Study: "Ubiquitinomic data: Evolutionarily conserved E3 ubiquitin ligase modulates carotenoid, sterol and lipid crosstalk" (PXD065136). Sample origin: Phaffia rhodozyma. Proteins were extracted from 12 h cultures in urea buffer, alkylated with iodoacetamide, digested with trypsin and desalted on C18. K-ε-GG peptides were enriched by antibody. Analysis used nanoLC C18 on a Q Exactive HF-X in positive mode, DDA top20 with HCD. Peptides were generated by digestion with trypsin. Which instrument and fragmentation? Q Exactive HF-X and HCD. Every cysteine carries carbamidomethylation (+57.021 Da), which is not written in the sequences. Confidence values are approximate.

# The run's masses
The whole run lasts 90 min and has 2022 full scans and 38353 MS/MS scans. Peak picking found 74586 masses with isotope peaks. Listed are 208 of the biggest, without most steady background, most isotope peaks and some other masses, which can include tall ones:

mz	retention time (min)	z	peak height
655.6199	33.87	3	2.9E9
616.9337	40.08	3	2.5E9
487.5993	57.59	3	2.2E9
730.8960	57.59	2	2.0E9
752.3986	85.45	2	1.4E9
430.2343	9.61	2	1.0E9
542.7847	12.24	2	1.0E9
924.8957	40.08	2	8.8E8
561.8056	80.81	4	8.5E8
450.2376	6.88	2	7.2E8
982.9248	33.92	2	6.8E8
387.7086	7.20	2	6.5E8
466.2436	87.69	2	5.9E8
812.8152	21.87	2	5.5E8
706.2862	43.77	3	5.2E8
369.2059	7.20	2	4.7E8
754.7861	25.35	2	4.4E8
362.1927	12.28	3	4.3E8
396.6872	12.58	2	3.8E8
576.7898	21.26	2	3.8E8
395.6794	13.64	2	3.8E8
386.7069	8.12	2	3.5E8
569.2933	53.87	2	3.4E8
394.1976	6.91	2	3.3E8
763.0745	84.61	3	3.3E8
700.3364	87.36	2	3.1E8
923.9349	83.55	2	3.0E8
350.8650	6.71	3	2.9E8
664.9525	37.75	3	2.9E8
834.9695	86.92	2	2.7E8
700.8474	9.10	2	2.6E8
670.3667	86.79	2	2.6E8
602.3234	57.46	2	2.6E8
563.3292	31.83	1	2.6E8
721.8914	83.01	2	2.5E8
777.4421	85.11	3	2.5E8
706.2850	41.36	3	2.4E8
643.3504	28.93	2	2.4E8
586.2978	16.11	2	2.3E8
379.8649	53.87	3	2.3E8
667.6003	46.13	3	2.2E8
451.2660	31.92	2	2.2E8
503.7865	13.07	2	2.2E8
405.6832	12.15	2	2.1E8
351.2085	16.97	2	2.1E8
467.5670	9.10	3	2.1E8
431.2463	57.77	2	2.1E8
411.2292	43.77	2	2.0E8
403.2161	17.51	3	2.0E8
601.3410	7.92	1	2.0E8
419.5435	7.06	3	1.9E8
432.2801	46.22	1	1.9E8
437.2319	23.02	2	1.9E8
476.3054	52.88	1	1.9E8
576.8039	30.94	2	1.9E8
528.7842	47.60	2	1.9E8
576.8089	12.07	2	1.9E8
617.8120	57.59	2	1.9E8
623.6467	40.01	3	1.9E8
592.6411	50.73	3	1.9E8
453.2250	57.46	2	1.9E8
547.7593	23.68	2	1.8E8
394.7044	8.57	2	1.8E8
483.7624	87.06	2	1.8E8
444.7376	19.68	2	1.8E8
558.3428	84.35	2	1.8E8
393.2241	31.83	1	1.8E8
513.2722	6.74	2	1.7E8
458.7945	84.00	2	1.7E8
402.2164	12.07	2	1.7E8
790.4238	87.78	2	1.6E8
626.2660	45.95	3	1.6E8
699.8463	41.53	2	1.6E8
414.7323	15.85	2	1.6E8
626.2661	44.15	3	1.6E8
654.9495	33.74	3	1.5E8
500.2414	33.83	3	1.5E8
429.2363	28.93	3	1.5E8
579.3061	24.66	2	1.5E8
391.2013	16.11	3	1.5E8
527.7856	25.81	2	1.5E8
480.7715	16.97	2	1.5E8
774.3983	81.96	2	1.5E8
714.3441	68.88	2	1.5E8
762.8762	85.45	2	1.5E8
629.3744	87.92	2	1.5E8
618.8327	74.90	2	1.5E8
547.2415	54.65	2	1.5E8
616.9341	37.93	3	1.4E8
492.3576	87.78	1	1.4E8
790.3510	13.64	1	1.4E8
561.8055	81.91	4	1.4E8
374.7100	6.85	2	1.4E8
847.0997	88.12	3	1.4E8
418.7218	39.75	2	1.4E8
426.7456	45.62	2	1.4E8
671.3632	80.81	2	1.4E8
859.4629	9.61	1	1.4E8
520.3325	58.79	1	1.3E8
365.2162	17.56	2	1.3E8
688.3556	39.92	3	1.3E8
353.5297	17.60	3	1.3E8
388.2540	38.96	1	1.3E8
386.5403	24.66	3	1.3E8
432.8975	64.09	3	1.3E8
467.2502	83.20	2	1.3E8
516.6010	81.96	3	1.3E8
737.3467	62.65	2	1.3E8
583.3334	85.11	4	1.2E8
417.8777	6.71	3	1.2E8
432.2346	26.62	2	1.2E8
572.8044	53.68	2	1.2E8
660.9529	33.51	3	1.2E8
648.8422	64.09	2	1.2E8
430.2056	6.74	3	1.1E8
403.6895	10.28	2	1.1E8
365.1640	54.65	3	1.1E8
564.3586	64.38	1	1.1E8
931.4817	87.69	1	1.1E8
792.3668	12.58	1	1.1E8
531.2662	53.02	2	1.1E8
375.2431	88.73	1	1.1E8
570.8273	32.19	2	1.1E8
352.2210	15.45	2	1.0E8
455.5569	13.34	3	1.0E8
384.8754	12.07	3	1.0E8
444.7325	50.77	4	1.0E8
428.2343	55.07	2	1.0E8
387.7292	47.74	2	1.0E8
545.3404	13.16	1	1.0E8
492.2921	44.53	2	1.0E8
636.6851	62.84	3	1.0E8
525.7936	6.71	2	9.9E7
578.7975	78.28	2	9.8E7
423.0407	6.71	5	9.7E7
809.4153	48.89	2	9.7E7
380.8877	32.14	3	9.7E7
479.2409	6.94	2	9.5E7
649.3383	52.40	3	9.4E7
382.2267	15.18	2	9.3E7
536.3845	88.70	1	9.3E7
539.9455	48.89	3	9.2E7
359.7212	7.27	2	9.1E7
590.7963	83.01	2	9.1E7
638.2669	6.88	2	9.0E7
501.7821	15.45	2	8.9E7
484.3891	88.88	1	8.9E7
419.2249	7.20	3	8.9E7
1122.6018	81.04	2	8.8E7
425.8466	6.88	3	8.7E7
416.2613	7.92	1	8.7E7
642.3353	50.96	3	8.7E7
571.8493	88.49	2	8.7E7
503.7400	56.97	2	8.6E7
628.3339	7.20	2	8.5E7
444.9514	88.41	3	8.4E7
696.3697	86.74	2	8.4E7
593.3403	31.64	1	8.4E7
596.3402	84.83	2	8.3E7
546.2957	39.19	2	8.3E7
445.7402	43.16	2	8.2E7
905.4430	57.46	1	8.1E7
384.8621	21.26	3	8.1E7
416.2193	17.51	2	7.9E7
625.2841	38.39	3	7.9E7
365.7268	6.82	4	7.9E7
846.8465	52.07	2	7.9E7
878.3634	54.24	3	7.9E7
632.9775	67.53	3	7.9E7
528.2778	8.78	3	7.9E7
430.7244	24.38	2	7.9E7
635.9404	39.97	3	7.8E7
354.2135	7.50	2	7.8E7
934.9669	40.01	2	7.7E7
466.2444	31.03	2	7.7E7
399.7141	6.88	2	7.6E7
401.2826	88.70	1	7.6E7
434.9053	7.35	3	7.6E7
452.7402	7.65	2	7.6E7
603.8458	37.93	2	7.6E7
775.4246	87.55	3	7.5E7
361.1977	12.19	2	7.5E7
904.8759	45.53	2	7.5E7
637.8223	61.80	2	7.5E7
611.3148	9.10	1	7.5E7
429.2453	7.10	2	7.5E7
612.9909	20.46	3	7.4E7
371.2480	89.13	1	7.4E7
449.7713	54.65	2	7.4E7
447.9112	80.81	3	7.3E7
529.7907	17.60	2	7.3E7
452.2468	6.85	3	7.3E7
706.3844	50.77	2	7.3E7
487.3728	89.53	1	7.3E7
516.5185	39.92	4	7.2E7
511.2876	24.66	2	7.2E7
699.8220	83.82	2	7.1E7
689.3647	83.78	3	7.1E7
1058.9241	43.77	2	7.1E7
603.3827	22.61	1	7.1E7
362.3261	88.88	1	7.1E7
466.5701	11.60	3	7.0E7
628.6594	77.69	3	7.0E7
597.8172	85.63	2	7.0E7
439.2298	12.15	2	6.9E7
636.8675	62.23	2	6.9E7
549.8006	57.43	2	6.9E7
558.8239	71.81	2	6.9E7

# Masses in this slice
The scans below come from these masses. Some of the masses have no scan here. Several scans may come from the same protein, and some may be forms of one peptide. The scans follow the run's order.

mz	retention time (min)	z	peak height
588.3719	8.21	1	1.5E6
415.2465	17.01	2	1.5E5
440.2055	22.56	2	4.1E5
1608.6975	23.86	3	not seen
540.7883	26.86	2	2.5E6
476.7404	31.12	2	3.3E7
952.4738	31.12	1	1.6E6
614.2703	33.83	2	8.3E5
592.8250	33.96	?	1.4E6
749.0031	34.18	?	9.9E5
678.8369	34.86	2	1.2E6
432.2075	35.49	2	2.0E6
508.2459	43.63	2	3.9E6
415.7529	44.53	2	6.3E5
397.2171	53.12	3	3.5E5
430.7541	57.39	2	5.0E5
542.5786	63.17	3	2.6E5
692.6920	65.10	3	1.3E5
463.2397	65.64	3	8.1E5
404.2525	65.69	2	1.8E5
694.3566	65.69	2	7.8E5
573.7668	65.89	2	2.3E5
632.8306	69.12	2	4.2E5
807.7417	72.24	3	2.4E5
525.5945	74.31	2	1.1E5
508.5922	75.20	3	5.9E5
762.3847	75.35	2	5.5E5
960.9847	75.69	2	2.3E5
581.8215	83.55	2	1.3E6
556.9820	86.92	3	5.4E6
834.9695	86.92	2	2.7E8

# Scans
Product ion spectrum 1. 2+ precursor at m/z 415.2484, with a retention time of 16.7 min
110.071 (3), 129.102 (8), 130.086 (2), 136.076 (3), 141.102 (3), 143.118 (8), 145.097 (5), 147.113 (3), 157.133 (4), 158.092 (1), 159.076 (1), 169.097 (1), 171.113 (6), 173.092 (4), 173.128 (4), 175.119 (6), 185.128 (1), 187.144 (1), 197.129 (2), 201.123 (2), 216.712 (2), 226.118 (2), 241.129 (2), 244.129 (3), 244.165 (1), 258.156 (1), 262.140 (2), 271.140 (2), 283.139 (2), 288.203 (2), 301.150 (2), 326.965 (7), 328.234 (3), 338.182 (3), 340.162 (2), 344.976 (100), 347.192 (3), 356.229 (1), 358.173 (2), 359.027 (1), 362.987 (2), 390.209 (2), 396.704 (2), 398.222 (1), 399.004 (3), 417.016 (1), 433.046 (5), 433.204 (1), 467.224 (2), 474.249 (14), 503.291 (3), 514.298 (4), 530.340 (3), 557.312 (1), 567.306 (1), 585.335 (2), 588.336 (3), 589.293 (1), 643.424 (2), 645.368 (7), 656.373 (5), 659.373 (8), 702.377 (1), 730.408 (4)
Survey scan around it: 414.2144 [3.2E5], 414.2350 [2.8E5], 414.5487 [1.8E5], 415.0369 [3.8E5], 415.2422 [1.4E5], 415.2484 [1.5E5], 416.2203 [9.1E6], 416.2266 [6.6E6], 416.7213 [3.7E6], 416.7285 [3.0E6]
Candidate peptides: unassigned

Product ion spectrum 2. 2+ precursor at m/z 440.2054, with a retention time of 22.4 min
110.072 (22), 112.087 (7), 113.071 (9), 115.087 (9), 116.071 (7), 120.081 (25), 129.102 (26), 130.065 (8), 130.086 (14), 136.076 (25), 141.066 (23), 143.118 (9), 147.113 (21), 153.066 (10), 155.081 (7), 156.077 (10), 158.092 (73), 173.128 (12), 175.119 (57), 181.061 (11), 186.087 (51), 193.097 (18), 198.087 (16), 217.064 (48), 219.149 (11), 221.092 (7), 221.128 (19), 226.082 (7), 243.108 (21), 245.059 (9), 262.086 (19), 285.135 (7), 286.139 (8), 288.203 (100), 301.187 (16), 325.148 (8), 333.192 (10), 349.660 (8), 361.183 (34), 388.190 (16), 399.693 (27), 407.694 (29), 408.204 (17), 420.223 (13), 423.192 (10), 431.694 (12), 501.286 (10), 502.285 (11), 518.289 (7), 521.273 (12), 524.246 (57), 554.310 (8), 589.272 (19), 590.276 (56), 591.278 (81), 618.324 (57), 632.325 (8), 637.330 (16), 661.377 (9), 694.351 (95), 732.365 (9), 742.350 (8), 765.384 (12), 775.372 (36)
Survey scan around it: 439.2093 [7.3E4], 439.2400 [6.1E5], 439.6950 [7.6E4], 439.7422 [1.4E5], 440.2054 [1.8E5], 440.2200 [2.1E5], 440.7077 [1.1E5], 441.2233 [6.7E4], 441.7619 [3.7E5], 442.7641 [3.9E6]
Candidate peptides:
1. M(ox)NPTSWK - 0.90
What each peak is:
618.324 → y5
129.102 → y1-H2O
147.113 → y1
262.086 → b2
408.204 → p-CH4SO^2
198.087 → b2-CH4SO
130.086 → y1-NH3
420.223 → y3
521.273 → y4
431.694 → p-NH3^2
333.192 → y2
245.059 → b2-NH3
732.365 → y6
Likely interfering peptide: NAGLYGER, charge 2, m/z 440.22; its peaks: y1 175.119, b2 186.087, b3 243.108, y3 361.183, y4 524.246, y5 637.330, y6 694.351, y7 765.384

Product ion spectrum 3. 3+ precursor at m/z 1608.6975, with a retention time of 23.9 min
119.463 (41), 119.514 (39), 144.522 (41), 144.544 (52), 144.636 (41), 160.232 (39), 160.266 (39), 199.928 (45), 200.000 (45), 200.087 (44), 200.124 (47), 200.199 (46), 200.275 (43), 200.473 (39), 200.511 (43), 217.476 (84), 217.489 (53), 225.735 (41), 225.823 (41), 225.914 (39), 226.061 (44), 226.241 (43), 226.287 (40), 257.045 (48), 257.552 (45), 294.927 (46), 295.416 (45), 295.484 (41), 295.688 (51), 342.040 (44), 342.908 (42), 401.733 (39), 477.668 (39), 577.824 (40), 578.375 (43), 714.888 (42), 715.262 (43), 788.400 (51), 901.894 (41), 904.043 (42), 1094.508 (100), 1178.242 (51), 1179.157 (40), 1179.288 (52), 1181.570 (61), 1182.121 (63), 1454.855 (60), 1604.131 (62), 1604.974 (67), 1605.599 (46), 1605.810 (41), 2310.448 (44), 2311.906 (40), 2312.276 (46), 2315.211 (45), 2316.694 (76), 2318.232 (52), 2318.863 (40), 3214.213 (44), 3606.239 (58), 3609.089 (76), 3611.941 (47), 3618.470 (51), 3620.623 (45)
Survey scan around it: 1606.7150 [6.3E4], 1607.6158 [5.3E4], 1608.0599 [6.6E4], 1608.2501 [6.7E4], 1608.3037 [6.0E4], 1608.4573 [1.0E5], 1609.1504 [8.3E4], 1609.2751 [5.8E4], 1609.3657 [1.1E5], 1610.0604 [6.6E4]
Candidate peptides: not identified

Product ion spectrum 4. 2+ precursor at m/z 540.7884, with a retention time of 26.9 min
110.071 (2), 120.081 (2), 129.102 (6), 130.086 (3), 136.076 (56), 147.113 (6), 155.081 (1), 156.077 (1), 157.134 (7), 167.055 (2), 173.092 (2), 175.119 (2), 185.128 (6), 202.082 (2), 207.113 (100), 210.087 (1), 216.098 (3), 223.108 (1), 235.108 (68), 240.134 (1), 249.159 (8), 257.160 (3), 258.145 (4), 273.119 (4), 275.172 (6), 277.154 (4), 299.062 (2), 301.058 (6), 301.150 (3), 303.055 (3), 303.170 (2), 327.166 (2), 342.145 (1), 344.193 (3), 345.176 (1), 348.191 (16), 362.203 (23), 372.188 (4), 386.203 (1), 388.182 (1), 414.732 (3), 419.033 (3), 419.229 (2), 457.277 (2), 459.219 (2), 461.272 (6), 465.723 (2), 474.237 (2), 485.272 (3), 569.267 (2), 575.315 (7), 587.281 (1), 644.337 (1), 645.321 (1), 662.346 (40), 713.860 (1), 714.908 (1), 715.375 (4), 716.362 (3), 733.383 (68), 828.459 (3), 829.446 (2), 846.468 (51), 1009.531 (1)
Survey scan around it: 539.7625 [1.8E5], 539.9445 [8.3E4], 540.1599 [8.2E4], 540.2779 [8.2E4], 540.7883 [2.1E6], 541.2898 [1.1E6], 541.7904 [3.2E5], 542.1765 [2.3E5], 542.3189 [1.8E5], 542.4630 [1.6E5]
Candidate peptides:
1. AYLASNVSQK - 0.99
What each peak is:
207.113 → a2
235.108 → b2
733.383 → y7
136.076 → imm(Y)
846.468 → y8
662.346 → y6
362.203 → y3
348.191 → b3
249.159 → int. YL-CO
157.134 → int. LA-CO
575.315 → y5
147.113 → y1
185.128 → int. LA
275.172 → y2
461.272 → y4
129.102 → y1-H2O
715.375 → y7-H2O
372.188 → int. ASNV
258.145 → y2-NH3
273.119 → int. ASN
277.154 → int. YL
344.193 → y3-H2O
301.150 → int. SNV
257.160 → y2-H2O
828.459 → y8-H2O
130.086 → y1-NH3
216.098 → int. SQ
716.362 → y7-NH3
414.732 → y8-H2O^2
829.446 → y8-NH3
202.082 → int. SN
419.229 → b4
644.337 → y6-H2O
345.176 → y3-NH3
386.203 → int. LASN
1009.531 → y9
645.321 → y6-NH3
388.182 → int. SNVS

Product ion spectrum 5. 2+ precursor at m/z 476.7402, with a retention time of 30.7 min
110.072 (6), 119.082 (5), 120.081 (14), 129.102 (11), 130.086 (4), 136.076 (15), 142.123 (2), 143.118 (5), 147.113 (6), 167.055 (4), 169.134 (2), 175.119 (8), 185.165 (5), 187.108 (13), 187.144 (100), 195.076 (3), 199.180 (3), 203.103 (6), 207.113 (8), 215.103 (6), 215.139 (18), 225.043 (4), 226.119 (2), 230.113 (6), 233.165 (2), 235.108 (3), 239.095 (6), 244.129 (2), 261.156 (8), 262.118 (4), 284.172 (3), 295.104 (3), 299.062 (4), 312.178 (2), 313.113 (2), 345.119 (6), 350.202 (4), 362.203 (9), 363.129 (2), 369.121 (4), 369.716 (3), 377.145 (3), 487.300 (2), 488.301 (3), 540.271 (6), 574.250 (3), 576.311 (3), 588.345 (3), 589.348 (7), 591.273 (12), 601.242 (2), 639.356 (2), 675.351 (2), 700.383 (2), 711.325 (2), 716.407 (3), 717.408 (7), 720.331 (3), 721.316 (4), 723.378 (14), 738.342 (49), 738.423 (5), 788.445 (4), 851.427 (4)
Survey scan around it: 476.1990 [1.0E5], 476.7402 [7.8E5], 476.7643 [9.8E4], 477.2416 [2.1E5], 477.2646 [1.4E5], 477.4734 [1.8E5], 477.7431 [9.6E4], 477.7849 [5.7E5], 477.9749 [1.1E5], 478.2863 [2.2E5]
Candidate peptides:
1. TLFNDTNK - 0.99
What each peak is:
187.144 → a2
738.342 → y6
215.139 → b2
120.081 → imm(F)
591.273 → b5
129.102 → y1-H2O
362.203 → b3
261.156 → y2
230.113 → y4-H2O^2
147.113 → y1
130.086 → y1-NH3
262.118 → int. FN
721.316 → y6-NH3
851.427 → y7
377.145 → int. FND
720.331 → y6-H2O
574.250 → b5-NH3
244.129 → y2-NH3

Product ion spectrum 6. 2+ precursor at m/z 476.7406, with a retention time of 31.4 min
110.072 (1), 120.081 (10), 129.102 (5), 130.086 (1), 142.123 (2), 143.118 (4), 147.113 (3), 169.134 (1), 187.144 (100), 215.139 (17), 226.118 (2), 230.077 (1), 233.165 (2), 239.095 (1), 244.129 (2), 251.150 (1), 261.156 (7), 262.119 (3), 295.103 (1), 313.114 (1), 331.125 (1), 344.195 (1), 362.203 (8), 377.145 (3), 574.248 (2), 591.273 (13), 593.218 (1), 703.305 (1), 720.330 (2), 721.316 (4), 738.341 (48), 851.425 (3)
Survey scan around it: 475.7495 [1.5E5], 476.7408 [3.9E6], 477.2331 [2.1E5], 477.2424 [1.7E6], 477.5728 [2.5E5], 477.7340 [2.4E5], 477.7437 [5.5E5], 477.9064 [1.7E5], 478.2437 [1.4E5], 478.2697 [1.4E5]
Same precursor as scan 5. Shared peaks include that scan's b2, b3, b5, y1, y2, y6 and y7.
Candidate peptides:
1. TLFNDTNK - 0.99
What each peak is:
187.144 → a2
738.341 → y6
215.139 → b2
591.273 → b5
120.081 → imm(F)
362.203 → b3
261.156 → y2
129.102 → y1-H2O
721.316 → y6-NH3
262.119 → int. FN
377.145 → int. FND
851.425 → y7
147.113 → y1
574.248 → b5-NH3
720.330 → y6-H2O
244.129 → y2-NH3
313.114 → int. NDT-H2O
130.086 → y1-NH3
331.125 → int. NDT
230.077 → int. ND
344.195 → b3-H2O

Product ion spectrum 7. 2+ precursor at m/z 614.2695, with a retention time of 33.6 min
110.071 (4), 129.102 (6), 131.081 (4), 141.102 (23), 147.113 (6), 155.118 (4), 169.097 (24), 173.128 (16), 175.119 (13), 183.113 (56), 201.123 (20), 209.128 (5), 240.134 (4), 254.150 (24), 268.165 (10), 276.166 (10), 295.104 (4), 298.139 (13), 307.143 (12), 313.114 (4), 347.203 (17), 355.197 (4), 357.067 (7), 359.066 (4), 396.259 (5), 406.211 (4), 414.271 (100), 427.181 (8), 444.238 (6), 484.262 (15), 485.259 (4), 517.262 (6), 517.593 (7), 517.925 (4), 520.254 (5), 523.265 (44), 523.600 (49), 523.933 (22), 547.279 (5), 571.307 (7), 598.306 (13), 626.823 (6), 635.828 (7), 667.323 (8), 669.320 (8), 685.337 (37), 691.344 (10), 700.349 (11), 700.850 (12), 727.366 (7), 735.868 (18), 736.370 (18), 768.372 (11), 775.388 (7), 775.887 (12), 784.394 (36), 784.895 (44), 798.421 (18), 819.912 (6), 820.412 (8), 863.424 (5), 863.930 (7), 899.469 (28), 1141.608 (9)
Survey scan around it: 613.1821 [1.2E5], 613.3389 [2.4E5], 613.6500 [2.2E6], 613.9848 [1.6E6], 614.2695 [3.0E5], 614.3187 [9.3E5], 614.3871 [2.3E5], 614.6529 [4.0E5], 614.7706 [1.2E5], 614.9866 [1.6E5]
Candidate peptides:
1. ESNETFNVCK - 0.90
What each peak is:
307.143 → y2
768.372 → y6
667.323 → y5
129.102 → y1-H2O
147.113 → y1
520.254 → y4
313.114 → b3-H2O
406.211 → y3

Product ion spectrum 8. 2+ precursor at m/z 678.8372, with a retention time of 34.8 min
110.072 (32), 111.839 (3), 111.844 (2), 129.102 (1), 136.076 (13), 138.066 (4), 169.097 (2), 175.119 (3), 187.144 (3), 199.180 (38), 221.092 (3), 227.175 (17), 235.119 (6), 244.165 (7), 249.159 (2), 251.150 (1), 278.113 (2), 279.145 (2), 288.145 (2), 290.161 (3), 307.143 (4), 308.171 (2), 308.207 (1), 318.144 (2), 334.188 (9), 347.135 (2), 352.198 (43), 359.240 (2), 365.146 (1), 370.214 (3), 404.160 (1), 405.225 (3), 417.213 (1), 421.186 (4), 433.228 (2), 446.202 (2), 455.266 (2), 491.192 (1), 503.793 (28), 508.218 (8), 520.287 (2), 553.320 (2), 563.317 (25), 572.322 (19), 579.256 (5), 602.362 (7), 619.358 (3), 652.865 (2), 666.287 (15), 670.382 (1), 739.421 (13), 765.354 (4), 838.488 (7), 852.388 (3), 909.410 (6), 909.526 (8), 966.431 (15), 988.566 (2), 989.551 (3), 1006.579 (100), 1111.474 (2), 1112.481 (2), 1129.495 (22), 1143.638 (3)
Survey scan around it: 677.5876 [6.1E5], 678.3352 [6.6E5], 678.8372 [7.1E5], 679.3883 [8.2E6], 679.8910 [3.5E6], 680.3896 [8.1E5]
Candidate peptides:
1. IIYGGSVSASNCK picked at isotope +1 - 0.99
What each peak is:
199.180 → a2
1129.495 → y11
227.175 → b2
666.287 → y6
966.431 → y10
136.076 → imm(Y)
508.218 → y4
909.410 → y9
579.256 → y5
421.186 → y3
765.354 → y7
307.143 → y2
852.388 → y8
446.202 → y9-H2O^2
1112.481 → y11-H2O iso1
278.113 → int. YGG
1111.474 → y11-H2O
491.192 → y4-NH3
129.102 → y1-H2O
404.160 → y3-NH3
365.146 → int. YGGS

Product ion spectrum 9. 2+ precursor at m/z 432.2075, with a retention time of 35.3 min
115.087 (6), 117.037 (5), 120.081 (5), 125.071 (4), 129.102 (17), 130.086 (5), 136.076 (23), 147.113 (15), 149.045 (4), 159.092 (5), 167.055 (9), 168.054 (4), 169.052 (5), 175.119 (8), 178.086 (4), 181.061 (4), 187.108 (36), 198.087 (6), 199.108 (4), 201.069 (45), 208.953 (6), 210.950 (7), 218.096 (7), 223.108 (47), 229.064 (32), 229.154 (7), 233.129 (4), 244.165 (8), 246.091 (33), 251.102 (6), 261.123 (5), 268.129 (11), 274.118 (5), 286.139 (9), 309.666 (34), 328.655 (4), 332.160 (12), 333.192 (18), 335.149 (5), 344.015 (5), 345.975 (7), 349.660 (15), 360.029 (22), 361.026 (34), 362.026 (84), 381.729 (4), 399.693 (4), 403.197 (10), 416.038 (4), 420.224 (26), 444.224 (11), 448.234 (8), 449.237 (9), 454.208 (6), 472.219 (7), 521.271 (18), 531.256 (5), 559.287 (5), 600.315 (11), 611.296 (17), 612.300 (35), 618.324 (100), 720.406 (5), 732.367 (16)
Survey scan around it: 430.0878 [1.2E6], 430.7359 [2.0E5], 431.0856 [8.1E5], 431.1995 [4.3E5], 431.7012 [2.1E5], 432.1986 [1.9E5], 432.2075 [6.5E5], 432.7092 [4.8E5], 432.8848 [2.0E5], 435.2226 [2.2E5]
Against scan 2, the neutral mass is about 16.00 Da lighter. Recurring here: that scan's y1, y2, y3, y4, y5 and y6. Moved by the same mass: that scan's b2 to 246.091.
Candidate peptides:
1. MNPTSWK - 0.99
What each peak is:
618.324 → y5
309.666 → y5^2
246.091 → b2
229.064 → b2-NH3
420.224 → y3
333.192 → y2
521.271 → y4
129.102 → y1-H2O
732.367 → y6
147.113 → y1
600.315 → y5-H2O
268.129 → int. PTS-H2O
403.197 → y3-NH3
286.139 → int. PTS
472.219 → int. PTSW
218.096 → a2
159.092 → imm(W)
130.086 → y1-NH3

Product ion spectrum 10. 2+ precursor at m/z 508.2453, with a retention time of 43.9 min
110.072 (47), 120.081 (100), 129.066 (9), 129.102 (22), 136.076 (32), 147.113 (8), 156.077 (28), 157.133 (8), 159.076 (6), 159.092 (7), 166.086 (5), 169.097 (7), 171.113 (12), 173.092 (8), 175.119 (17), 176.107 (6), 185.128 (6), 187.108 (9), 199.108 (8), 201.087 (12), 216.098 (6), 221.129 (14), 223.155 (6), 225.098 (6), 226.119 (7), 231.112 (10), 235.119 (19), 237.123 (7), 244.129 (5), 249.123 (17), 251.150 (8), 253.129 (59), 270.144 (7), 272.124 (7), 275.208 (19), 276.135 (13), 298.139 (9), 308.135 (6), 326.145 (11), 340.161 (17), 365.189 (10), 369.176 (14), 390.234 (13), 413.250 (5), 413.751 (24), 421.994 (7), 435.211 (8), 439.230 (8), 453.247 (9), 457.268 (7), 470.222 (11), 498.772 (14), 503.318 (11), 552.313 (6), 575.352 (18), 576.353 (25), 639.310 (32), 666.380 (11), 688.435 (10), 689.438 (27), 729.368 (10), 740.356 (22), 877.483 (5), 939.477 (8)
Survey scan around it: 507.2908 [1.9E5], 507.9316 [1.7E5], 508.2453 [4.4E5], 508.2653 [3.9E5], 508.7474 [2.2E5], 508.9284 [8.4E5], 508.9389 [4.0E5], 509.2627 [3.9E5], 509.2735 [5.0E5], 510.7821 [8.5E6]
Candidate peptides:
1. GAFTGEISPH - 0.99
What each peak is:
120.081 → imm(F)
253.129 → y2
110.072 → imm(H)
639.310 → y6
156.077 → y1
740.356 → y7
235.119 → y2-H2O
340.161 → y3
276.135 → b3
453.247 → y4
129.066 → b2
435.211 → y8-H2O^2

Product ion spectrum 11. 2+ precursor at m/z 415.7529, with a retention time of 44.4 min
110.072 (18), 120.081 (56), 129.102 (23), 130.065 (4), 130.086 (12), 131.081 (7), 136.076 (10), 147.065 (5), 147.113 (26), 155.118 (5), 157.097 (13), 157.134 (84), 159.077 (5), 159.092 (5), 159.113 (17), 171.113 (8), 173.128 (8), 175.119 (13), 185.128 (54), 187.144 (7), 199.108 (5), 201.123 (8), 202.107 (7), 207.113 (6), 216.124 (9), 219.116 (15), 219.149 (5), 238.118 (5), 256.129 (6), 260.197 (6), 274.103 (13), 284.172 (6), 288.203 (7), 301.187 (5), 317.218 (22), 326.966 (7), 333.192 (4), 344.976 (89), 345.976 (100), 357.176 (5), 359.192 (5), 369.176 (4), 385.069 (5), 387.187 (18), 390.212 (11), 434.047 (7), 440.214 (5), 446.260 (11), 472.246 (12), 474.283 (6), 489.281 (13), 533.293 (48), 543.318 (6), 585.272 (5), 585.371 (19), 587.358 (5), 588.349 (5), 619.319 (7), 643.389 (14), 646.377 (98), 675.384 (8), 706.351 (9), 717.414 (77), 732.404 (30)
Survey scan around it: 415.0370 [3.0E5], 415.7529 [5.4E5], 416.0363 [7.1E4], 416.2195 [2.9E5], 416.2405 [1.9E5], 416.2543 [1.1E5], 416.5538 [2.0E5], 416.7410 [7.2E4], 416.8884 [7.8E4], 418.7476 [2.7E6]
Candidate peptides:
1. LALSEGIK - 0.99
What each peak is:
646.377 → y6
157.134 → a2
717.414 → y7
185.128 → b2
533.293 → y5
147.113 → y1
129.102 → y1-H2O
317.218 → y3
387.187 → int. LSEG
274.103 → int. SEG
130.086 → y1-NH3
446.260 → y4
260.197 → y2
Likely interfering peptide: VGSVVGWK, charge 2, m/z 416.24; its peaks: b2 157.097, y2 333.192, y3 390.212, y4 489.281, y5 588.349, y6 675.384, y7 732.404

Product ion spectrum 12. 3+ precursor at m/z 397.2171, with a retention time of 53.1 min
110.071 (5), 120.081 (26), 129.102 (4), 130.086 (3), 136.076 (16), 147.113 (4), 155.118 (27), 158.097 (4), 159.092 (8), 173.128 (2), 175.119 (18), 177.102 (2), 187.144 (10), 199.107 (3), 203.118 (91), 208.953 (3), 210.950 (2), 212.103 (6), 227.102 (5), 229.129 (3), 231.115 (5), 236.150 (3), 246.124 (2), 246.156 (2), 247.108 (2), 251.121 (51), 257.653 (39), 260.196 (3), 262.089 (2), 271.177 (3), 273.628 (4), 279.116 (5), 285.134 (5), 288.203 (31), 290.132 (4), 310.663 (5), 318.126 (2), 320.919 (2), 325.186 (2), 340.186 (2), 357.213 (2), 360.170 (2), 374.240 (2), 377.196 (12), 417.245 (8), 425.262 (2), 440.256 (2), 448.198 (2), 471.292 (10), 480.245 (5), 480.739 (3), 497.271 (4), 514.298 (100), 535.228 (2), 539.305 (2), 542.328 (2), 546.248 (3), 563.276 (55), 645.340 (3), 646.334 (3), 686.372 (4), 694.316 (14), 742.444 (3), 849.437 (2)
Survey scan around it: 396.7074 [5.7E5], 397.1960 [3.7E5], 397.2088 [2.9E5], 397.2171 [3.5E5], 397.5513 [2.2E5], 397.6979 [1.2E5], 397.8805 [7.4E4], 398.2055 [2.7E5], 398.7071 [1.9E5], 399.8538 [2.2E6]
Candidate peptides:
1. YFHSLAPNLK - 0.90
What each peak is:
120.081 → imm(F)
136.076 → imm(Y)
471.292 → y4
110.071 → imm(H)
147.113 → y1
129.102 → y1-H2O
236.150 → y4^2
130.086 → y1-NH3
742.444 → y7
260.196 → y2
542.328 → y5
448.198 → b3
535.228 → b4
440.256 → y8^2
357.213 → y3-NH3
374.240 → y3

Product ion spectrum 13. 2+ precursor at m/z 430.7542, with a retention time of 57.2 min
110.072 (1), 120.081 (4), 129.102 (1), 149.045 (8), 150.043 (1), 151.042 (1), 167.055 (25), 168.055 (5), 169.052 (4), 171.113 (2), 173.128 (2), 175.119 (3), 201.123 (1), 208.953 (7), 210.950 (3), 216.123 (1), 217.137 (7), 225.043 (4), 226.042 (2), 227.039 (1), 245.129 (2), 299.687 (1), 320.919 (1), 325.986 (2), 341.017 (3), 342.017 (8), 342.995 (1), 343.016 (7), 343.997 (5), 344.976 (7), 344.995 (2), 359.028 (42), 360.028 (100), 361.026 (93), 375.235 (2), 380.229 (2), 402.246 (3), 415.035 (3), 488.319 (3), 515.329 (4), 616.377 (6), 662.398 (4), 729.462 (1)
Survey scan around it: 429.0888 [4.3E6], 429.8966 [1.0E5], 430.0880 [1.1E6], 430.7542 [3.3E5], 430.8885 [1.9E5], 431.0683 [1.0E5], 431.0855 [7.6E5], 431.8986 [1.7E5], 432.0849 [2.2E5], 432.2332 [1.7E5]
Candidate peptides:
1. TPFLAVGR - 0.90
What each peak is:
515.329 → y5
662.398 → y6
120.081 → imm(F)
402.246 → y4
175.119 → y1
171.113 → a2
380.229 → y7^2

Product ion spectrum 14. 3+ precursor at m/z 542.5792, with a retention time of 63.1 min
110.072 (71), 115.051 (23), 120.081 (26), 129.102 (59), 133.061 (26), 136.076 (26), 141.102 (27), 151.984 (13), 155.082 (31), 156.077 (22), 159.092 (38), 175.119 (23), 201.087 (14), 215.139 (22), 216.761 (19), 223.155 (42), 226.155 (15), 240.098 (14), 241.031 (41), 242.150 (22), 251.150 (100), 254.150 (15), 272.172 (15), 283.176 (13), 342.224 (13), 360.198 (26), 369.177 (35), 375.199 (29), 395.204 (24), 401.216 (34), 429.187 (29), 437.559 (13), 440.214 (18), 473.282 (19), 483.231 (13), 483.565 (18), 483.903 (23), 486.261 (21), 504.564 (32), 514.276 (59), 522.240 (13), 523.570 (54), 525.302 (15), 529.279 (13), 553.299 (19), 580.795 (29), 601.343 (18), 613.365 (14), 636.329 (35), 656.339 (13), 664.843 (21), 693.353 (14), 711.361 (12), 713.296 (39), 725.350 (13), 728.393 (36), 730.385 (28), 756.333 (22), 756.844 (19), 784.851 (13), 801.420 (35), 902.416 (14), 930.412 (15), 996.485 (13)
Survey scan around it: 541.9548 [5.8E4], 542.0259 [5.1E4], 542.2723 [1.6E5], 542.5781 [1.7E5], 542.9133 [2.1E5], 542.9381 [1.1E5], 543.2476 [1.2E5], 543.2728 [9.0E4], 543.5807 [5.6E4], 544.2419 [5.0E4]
Candidate peptides: no reliable match

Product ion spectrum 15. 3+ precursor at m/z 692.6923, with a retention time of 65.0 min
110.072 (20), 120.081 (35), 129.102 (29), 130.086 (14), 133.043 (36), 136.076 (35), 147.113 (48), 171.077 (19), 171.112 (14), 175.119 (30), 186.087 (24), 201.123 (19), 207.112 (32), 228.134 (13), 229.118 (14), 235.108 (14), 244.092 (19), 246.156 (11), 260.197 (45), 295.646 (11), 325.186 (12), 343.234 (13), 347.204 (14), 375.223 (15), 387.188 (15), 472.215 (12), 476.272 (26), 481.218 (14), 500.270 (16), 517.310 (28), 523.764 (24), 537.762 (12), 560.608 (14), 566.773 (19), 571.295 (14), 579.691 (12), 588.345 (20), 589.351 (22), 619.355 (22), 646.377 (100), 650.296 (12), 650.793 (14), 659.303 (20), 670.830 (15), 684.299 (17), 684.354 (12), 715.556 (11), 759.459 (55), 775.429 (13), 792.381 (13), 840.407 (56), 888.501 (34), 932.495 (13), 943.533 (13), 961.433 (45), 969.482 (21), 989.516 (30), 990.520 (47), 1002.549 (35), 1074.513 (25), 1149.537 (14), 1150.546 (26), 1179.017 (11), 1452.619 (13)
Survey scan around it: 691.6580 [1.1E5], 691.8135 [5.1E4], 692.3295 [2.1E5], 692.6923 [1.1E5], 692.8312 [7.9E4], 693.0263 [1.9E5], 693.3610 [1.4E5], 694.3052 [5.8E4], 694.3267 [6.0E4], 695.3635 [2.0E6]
Candidate peptides:
1. RDGK(gg)STSDLNELGLTDIK - 0.99
What each peak is:
646.377 → y6
759.459 → y7
147.113 → y1
961.433 → b8
260.197 → y2
1002.549 → y9
888.501 → y8
129.102 → y1-H2O
476.272 → y4
1074.513 → b9
589.351 → y5
659.303 → b11^2
375.223 → y3
387.188 → int. GLTD
650.793 → b11-NH3^2
481.218 → b8^2
130.086 → y1-NH3
571.295 → b4
792.381 → b14-NH3^2
472.215 → b8-H2O^2
650.296 → b11-H2O^2
537.762 → b9^2
Likely interfering peptide: AYCGGTWAGITAR, charge 2, m/z 692.33; its peaks: y1 175.119, b2 235.108, y2 246.156, y3 347.204, y5 517.310, y6 588.345, y9 932.495, y10 989.516

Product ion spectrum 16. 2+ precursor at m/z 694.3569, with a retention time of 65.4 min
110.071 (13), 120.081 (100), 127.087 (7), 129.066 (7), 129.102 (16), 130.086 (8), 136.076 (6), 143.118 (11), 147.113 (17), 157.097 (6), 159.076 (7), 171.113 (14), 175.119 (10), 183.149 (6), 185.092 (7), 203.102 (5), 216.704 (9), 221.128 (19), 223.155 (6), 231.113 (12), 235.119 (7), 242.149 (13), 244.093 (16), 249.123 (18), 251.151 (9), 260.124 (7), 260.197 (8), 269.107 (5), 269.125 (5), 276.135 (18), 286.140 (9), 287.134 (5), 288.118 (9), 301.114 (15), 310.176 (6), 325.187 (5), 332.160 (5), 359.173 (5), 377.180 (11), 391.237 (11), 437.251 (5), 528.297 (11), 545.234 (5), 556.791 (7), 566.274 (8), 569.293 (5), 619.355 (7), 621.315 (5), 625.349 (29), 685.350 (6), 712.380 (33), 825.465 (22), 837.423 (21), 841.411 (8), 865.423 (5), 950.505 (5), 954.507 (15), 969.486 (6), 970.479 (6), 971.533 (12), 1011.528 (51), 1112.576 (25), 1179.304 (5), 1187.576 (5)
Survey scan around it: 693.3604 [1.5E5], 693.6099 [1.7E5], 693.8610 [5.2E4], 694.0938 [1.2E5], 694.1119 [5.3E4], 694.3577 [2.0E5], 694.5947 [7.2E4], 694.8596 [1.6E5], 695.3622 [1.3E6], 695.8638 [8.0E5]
Compared with scan 10, this peptide measures about 372.22 Da heavier. Recurring here: scan 10's b2 and b3. Moved by the same mass: scan 10's y1 to 528.297 (y4 here), y2 to 625.349 (y5 here), y3 to 712.380 (y6 here), y4 to 825.465 (y7 here), y6 to 1011.528 (y9 here).
Candidate peptides:
1. GAFTGEISPHMLK - 0.99
What each peak is:
120.081 → imm(F)
1011.528 → y9
712.380 → y6
625.349 → y5
1112.576 → y10
825.465 → y7
221.128 → int. FT-CO
249.123 → int. FT
276.135 → b3
147.113 → y1
129.102 → y1-H2O
954.507 → y8
110.071 → imm(H)
231.113 → int. FT-H2O
391.237 → y3
377.180 → b4
528.297 → y4
288.118 → int. TGE
130.086 → y1-NH3
260.197 → y2
235.119 → int. PH
556.791 → y10^2
159.076 → int. TG
185.092 → int. SP
129.066 → b2
157.097 → int. SP-CO
685.350 → p-H2O^2
545.234 → b6-H2O
269.107 → int. HM
359.173 → b4-H2O

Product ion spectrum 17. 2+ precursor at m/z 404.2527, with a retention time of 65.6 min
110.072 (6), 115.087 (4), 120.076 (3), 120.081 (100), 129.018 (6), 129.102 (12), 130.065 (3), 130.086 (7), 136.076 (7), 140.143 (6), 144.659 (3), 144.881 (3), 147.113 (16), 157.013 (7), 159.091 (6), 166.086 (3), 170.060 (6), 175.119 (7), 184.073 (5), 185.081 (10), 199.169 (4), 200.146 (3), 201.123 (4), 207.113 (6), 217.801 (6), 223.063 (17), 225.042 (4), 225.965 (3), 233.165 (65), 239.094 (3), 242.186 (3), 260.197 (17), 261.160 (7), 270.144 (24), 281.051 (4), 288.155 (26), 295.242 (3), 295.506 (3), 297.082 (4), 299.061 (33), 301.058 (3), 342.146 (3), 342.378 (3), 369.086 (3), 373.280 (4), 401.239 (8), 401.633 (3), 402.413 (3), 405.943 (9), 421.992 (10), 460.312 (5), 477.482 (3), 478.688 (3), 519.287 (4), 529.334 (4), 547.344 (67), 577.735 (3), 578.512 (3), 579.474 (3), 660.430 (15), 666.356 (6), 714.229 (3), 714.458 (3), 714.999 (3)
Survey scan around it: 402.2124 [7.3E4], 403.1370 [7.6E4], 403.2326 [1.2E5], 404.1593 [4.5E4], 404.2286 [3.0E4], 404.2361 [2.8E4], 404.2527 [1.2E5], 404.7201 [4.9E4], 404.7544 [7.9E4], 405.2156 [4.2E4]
Candidate peptides:
1. FISSLLK - 0.99
What each peak is:
120.081 → imm(F)
547.344 → y5
233.165 → a2
288.155 → int. ISS
270.144 → int. ISS-H2O
260.197 → y2
147.113 → y1
660.430 → y6
129.102 → y1-H2O
401.239 → int. ISSL
130.086 → y1-NH3
261.160 → b2
460.312 → y4
373.280 → y3
201.123 → int. IS
529.334 → y5-H2O
242.186 → y2-H2O

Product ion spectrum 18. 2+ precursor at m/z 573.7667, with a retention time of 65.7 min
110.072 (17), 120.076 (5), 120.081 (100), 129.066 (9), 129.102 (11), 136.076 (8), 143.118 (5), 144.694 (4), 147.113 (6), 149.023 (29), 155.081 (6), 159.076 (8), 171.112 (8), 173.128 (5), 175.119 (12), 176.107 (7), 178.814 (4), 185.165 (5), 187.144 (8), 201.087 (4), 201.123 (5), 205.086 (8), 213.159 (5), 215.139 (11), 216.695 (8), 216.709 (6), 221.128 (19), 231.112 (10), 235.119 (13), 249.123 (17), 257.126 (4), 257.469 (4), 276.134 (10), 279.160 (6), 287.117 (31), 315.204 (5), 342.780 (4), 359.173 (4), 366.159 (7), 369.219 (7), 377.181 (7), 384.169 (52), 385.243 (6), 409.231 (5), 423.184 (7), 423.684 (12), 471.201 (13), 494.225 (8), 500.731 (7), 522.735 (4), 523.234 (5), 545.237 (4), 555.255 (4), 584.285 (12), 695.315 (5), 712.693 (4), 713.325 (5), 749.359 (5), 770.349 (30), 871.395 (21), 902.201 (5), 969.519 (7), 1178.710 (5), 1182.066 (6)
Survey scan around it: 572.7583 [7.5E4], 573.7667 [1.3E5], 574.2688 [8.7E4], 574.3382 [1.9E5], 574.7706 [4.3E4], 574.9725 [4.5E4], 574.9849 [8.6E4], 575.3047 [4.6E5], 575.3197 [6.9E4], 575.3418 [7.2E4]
Compared with scan 10, this peptide measures about 131.04 Da heavier. The peaks in common include scan 10's b2 and b3. Shifted by that mass: that scan's y1 to 287.117 (y2 here), y2 to 384.169 (y3 here), y3 to 471.201 (y4 here), y4 to 584.285 (y5 here), y6 to 770.349 (y7 here).
Candidate peptides:
1. GAFTGEISPHM - 0.99
What each peak is:
120.081 → imm(F)
384.169 → y3
287.117 → y2
770.349 → y7
871.395 → y8
221.128 → int. FT-CO
110.072 → imm(H)
249.123 → int. FT
235.119 → int. PH
471.201 → y4
584.285 → y5
231.112 → int. FT-H2O
276.134 → b3
129.066 → b2
159.076 → int. TG
377.181 → b4
500.731 → y9-H2O^2
366.159 → y3-H2O
173.128 → int. IS-CO
695.315 → y6-H2O
201.123 → int. IS
713.325 → y6
545.237 → b6-H2O
359.173 → b4-H2O

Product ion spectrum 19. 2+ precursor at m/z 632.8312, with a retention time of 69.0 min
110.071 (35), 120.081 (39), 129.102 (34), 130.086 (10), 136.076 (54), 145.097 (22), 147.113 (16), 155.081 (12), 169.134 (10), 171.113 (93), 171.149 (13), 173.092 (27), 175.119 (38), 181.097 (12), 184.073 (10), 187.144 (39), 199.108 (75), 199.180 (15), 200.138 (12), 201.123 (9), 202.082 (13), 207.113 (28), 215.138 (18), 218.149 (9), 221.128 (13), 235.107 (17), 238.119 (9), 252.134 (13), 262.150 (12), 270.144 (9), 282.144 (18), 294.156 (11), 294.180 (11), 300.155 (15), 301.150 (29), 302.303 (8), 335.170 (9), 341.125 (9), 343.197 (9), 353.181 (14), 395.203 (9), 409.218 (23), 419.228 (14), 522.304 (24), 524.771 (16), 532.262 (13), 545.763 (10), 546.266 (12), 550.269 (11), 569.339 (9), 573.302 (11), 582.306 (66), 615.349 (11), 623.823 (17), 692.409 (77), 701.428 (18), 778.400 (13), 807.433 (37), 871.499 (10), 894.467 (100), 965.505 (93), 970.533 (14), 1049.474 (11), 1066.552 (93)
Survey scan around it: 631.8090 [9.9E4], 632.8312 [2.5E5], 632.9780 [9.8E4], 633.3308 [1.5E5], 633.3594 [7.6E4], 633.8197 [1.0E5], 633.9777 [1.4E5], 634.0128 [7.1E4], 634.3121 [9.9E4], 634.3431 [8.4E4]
Candidate peptides:
1. TPTASDGLLFSR - 0.99
What each peak is:
894.467 → y8
171.113 → a2
965.505 → y9
1066.552 → y10
692.409 → y6
199.108 → b2
582.306 → y11^2
120.081 → imm(F)
175.119 → y1
807.433 → y7
207.113 → int. FS-CO
173.092 → int. TA
522.304 → y4
409.218 → y3
145.097 → int. TA-CO
282.144 → b3-H2O
623.823 → p-H2O^2
235.107 → int. FS
524.771 → y10-H2O^2
300.155 → b3
353.181 → b4-H2O
252.134 → int. PTA-H2O
155.081 → int. TA-H2O
181.097 → b2-H2O
262.150 → y2
573.302 → y11-H2O^2
270.144 → int. PTA

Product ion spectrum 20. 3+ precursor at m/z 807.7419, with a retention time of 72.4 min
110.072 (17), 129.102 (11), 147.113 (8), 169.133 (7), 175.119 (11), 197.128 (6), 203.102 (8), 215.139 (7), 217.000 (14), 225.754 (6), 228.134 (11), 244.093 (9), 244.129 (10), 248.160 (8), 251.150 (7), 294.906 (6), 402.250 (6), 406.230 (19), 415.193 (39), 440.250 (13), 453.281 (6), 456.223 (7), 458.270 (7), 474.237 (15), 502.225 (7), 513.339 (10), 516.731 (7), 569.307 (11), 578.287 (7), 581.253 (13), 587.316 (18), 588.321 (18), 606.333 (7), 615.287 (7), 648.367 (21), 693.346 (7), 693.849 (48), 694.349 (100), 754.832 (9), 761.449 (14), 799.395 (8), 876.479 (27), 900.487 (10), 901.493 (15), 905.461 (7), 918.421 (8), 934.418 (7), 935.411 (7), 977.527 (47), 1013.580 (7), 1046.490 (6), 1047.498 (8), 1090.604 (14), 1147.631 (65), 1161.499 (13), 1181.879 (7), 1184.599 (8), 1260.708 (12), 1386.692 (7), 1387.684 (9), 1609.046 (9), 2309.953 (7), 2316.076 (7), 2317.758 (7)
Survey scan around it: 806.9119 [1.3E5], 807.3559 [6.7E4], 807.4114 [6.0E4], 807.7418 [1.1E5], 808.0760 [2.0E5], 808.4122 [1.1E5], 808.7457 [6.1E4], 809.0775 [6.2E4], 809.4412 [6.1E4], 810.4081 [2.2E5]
Candidate peptides:
1. DGK(gg)STSDLNELGLTDIK(gg)SATK - 0.90
What each peak is:
1147.631 → y10
977.527 → y8
415.193 → b3
876.479 → y7
648.367 → y5
406.230 → y4
1090.604 → y9
761.449 → y6
581.253 → b10^2
1161.499 → b10
1260.708 → y11
129.102 → y1-H2O
147.113 → y1
248.160 → y2
918.421 → b8
502.225 → b4
516.731 → b9^2

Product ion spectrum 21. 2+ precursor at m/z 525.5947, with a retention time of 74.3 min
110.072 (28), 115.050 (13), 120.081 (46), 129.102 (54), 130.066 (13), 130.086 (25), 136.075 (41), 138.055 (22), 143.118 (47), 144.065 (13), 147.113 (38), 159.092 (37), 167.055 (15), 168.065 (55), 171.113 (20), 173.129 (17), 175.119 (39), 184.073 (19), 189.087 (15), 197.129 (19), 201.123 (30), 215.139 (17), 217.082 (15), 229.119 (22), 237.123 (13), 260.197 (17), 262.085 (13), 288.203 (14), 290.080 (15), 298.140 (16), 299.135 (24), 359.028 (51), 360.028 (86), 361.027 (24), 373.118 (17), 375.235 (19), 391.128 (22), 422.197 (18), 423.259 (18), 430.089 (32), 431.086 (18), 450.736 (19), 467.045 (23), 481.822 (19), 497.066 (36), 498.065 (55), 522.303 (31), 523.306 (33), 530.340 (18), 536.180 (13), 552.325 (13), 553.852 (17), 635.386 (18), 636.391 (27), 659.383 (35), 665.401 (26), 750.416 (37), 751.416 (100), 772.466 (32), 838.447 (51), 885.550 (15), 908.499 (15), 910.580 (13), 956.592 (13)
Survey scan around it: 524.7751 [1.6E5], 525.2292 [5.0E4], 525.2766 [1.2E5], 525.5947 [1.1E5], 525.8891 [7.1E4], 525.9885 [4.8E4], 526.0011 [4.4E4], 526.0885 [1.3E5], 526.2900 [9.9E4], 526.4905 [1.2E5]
Candidate peptides: no confident match
Seems to contain ions of: GGPSDIFSLR, charge 2, m/z 524.78; its peaks: b2 115.050, y1 175.119, y2 288.203, b4 299.135, y3 375.235, y4 522.303, y5 635.386, y6 750.416

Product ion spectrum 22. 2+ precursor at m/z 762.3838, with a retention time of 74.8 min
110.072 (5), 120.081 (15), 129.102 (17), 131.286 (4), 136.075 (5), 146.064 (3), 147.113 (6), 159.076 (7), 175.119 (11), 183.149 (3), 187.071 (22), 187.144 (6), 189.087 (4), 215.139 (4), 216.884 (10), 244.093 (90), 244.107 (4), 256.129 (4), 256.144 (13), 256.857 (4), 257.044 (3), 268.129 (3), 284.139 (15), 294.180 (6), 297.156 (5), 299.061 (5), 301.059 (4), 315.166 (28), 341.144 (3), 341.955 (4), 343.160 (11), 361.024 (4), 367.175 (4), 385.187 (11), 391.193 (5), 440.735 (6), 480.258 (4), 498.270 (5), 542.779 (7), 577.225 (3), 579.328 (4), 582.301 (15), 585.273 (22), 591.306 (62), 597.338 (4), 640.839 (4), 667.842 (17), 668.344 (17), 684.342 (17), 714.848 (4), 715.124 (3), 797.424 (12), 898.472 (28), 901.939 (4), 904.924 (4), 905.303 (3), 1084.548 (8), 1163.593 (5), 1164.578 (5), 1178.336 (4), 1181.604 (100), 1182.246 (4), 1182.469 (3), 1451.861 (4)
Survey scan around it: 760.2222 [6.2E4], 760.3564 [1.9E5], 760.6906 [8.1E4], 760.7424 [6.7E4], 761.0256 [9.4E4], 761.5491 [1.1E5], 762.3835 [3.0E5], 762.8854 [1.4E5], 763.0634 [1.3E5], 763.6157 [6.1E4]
Candidate peptides:
1. DAGVPWTLVGHSER - 0.99
What each peak is:
1181.604 → y10
244.093 → b3
591.306 → y10^2
898.472 → y8
315.166 → a4
585.273 → y5
187.071 → b2
684.342 → y6
582.301 → y10-H2O^2
284.139 → int. PW
256.144 → int. PW-CO
797.424 → y7
385.187 → int. PWT
343.160 → b4
175.119 → y1
1084.548 → y9
159.076 → a2
542.779 → y9^2
440.735 → y8-H2O^2
187.144 → int. TL-CO
1163.593 → y10-H2O
498.270 → int. PWTL
110.072 → imm(H)
1164.578 → y10-NH3
391.193 → y3
367.175 → int. PWT-H2O
215.139 → int. TL
597.338 → int. PWTLV
640.839 → y11^2

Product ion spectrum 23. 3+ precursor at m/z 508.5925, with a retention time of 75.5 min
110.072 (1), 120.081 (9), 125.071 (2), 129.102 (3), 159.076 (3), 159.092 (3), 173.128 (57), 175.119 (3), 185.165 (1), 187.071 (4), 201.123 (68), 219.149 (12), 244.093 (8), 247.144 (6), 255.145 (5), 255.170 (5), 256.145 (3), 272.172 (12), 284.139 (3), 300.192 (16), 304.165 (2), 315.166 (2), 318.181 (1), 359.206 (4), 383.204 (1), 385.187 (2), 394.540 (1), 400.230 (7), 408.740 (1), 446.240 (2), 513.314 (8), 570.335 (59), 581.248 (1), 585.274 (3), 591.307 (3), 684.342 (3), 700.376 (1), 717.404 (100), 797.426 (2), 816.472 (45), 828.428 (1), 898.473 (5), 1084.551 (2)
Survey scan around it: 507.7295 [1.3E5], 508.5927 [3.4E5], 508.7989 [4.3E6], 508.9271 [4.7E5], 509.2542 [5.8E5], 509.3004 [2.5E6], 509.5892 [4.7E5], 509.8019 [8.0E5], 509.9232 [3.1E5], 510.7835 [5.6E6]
Same neutral mass as scan 22, in a different charge state. Recurring here: scan 22's b3, y1, y5, y6, y7, y8, y9 and y10^2.
Candidate peptides:
1. DAGVPWTLVGHSER - 0.90
What each peak is:
244.093 → b3
898.473 → y8
187.071 → b2
159.076 → a2
585.274 → y5
684.342 → y6
591.307 → y10^2
175.119 → y1
159.092 → imm(W)
797.426 → y7
1084.551 → y9
110.072 → imm(H)
Likely interfering peptide: SLVFGLQPR, charge 2, m/z 508.80; its peaks: b2 201.123, y2 272.172, b3 300.192, y3 400.230, y4 513.314, y5 570.335, y6 717.404, y7 816.472

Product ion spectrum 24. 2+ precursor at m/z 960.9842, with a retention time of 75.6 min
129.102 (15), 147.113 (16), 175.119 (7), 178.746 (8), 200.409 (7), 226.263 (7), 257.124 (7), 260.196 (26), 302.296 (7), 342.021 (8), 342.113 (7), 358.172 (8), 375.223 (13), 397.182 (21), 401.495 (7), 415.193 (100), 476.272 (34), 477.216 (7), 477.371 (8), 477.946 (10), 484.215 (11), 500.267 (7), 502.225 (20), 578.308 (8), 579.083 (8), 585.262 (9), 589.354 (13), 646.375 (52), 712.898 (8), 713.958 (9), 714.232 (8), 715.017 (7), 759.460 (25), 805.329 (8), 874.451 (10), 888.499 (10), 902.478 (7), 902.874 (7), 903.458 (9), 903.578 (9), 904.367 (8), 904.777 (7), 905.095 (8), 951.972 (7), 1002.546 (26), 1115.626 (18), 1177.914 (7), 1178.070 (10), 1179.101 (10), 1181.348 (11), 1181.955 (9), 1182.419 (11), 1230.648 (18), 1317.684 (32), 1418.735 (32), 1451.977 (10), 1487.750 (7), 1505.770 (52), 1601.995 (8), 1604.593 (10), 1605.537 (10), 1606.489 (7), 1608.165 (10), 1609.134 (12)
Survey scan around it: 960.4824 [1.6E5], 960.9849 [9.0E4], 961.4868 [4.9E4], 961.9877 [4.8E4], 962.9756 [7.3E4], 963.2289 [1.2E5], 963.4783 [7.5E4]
Candidate peptides:
1. DGK(gg)STSDLNELGLTDIK picked at isotope +1 - 0.99
What each peak is:
415.193 → b3
646.375 → y6
1505.770 → y14
476.272 → y4
1418.735 → y13
1317.684 → y12
260.196 → y2
1002.546 → y9
759.460 → y7
397.182 → b3-H2O
502.225 → b4
1230.648 → y11
1115.626 → y10
147.113 → y1
129.102 → y1-H2O
589.354 → y5
375.223 → y3
484.215 → b4-H2O
888.499 → y8
874.451 → y15^2
585.262 → b5-H2O
805.329 → b7
1487.750 → y14-H2O
951.972 → p-NH3^2

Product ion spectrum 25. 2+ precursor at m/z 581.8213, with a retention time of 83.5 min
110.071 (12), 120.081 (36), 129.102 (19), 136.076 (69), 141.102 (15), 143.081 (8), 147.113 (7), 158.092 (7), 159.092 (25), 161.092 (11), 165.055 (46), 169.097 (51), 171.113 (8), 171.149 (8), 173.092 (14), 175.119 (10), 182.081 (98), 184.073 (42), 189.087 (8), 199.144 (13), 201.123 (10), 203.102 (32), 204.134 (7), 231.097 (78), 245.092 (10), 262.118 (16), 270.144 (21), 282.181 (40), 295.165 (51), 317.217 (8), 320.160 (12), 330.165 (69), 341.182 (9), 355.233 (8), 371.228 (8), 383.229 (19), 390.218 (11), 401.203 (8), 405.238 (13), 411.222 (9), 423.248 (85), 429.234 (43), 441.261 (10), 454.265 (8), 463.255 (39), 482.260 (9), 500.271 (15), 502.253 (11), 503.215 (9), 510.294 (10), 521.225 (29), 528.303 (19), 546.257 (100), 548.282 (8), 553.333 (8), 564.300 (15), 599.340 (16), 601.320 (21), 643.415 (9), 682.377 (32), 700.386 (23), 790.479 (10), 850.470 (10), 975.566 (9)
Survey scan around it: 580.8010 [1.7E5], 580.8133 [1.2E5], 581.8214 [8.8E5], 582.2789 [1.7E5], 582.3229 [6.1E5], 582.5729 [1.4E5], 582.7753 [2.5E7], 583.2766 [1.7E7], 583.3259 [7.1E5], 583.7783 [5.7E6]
Candidate peptides:
1. TEVVVATPALY - 0.99
What each peak is:
182.081 → y1
231.097 → b2
136.076 → imm(Y)
330.165 → b3
169.097 → int. PA
295.165 → y2
429.234 → b4
282.181 → int. PAL
463.255 → y4
203.102 → a2
682.377 → b7-H2O
700.386 → b7
270.144 → int. ATP
528.303 → b5
383.229 → int. TPAL
599.340 → b6
141.102 → int. PA-CO
564.300 → y5
173.092 → int. AT
199.144 → int. VV
510.294 → b5-H2O
850.470 → b9-H2O
341.182 → int. ATPA
411.222 → b4-H2O
371.228 → int. VVAT
171.113 → int. VA
171.149 → int. VV-CO

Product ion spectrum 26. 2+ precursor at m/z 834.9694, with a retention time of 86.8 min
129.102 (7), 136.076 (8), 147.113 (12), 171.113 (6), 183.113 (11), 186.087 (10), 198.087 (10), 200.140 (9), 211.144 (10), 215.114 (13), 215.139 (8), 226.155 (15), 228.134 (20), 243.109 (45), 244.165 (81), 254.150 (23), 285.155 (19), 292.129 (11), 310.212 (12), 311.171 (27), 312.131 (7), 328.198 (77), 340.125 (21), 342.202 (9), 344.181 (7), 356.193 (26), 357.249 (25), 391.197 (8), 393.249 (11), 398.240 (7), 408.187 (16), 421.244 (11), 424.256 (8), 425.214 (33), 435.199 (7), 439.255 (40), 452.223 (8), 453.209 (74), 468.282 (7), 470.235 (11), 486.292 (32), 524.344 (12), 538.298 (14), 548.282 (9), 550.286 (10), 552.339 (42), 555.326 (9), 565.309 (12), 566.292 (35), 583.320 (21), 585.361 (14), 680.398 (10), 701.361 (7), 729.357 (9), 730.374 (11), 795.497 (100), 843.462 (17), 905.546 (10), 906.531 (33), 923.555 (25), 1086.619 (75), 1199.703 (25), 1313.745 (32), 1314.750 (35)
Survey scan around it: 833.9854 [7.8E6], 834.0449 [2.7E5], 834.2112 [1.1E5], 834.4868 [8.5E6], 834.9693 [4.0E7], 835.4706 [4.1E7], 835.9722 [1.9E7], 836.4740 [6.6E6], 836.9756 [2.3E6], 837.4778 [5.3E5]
Candidate peptides:
1. GGAGLNLYQPLVELPK - 0.99
What each peak is:
795.497 → y7
244.165 → y2
328.198 → a5
1086.619 → y9
453.209 → b6-NH3
243.109 → b4
552.339 → int. PLVEL
439.255 → int. PLVE
1314.750 → y11 iso1
566.292 → b7-NH3
906.531 → y8-NH3
1313.745 → y11
486.292 → y4
356.193 → b5
1199.703 → y10
357.249 → y3
923.555 → y8
583.320 → b7
228.134 → int. LN
285.155 → int. GLN
226.155 → y2-H2O
585.361 → y5
215.114 → a4
310.212 → int. PLV
147.113 → y1
565.309 → b7-H2O
292.129 → int. YQ
470.235 → b6
211.144 → int. PL
905.546 → y8-H2O
186.087 → b3
342.202 → int. LVE
555.326 → a7
200.140 → int. LN-CO
729.357 → b8-NH3
452.223 → b6-H2O
136.076 → imm(Y)
391.197 → int. NLY
398.240 → int. GLNL
468.282 → y4-H2O
129.102 → y1-H2O
171.113 → int. GL

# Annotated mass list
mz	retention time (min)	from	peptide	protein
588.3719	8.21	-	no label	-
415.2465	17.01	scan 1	no label	-
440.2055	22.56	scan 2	M(ox)NPTSWK	Triosephosphate isomerase (A0A0F7SU72)
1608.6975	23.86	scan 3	no label	-
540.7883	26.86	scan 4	AYLASNVSQK	Triosephosphate isomerase (A0A0F7SU72)
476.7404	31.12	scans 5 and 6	TLFNDTNK	Triosephosphate isomerase (A0A0F7SU72)
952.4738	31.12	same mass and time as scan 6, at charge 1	TLFNDTNK	Triosephosphate isomerase (A0A0F7SU72)
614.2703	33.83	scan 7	ESNETFNVCK	Triosephosphate isomerase (A0A0F7SU72)
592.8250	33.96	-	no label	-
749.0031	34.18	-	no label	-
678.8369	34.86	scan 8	IIYGGSVSASNCK picked at isotope +1	Triosephosphate isomerase (A0A0F7SU72)
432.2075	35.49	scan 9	MNPTSWK	Triosephosphate isomerase (A0A0F7SU72)
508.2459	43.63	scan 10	GAFTGEISPH	Triosephosphate isomerase (A0A0F7SU72)
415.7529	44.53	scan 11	LALSEGIK	Triosephosphate isomerase (A0A0F7SU72)
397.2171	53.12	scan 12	YFHSLAPNLK	Transcription factor (A0A0F7SG20)
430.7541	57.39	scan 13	TPFLAVGR	Triosephosphate isomerase (A0A0F7SU72)
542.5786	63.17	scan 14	no label	-
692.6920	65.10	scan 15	RDGK(gg)STSDLNELGLTDIK	Uncharacterized protein (A0A0F7SVK4)
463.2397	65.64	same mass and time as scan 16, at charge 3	GAFTGEISPHMLK	Triosephosphate isomerase (A0A0F7SU72)
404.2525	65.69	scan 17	FISSLLK	WD repeat protein WDR4 (A0A0F7SND9)
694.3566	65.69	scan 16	GAFTGEISPHMLK	Triosephosphate isomerase (A0A0F7SU72)
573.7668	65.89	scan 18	GAFTGEISPHM	Triosephosphate isomerase (A0A0F7SU72)
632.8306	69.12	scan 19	TPTASDGLLFSR	Transcription factor (A0A0F7SG20)
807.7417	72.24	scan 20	DGK(gg)STSDLNELGLTDIK(gg)SATK	Uncharacterized protein (A0A0F7SVK4)
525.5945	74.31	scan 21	no label	-
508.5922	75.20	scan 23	DAGVPWTLVGHSER	Triosephosphate isomerase (A0A0F7SU72)
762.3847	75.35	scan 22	DAGVPWTLVGHSER	Triosephosphate isomerase (A0A0F7SU72)
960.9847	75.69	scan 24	DGK(gg)STSDLNELGLTDIK picked at isotope +1	Uncharacterized protein (A0A0F7SVK4)
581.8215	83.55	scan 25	TEVVVATPALY	Triosephosphate isomerase (A0A0F7SU72)
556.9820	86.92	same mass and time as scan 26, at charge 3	GGAGLNLYQPLVELPK	WD repeat protein WDR4 (A0A0F7SND9)
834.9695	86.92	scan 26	GGAGLNLYQPLVELPK	WD repeat protein WDR4 (A0A0F7SND9)

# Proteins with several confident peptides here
- Scans 2, 4, 5, 6, 7, 8, 9, 10, 11, 13, 16, 18, 22, 23 and 25: 12 peptides of Triosephosphate isomerase (A0A0F7SU72, Phaffia rhodozyma). These scans cover residues 14-20, 38-48, 80-106, 108-115, 123-130, 143-152, 200-209, 216-228 and 1291-1298 of its 1734 residues.
- Scans 12 and 19: 2 peptides of Transcription factor (A0A0F7SG20, Phaffia rhodozyma). These scans cover residues 62-71 and 398-409 of its 821 residues.
- Scans 15, 20 and 24: 3 peptides of Uncharacterized protein (A0A0F7SVK4, Phaffia rhodozyma). These scans cover residues 444-465 of its 468 residues.
- Scans 17 and 26: 2 peptides of WD repeat protein WDR4 (A0A0F7SND9, Phaffia rhodozyma). These scans cover residues 201-207 and 402-417 of its 513 residues.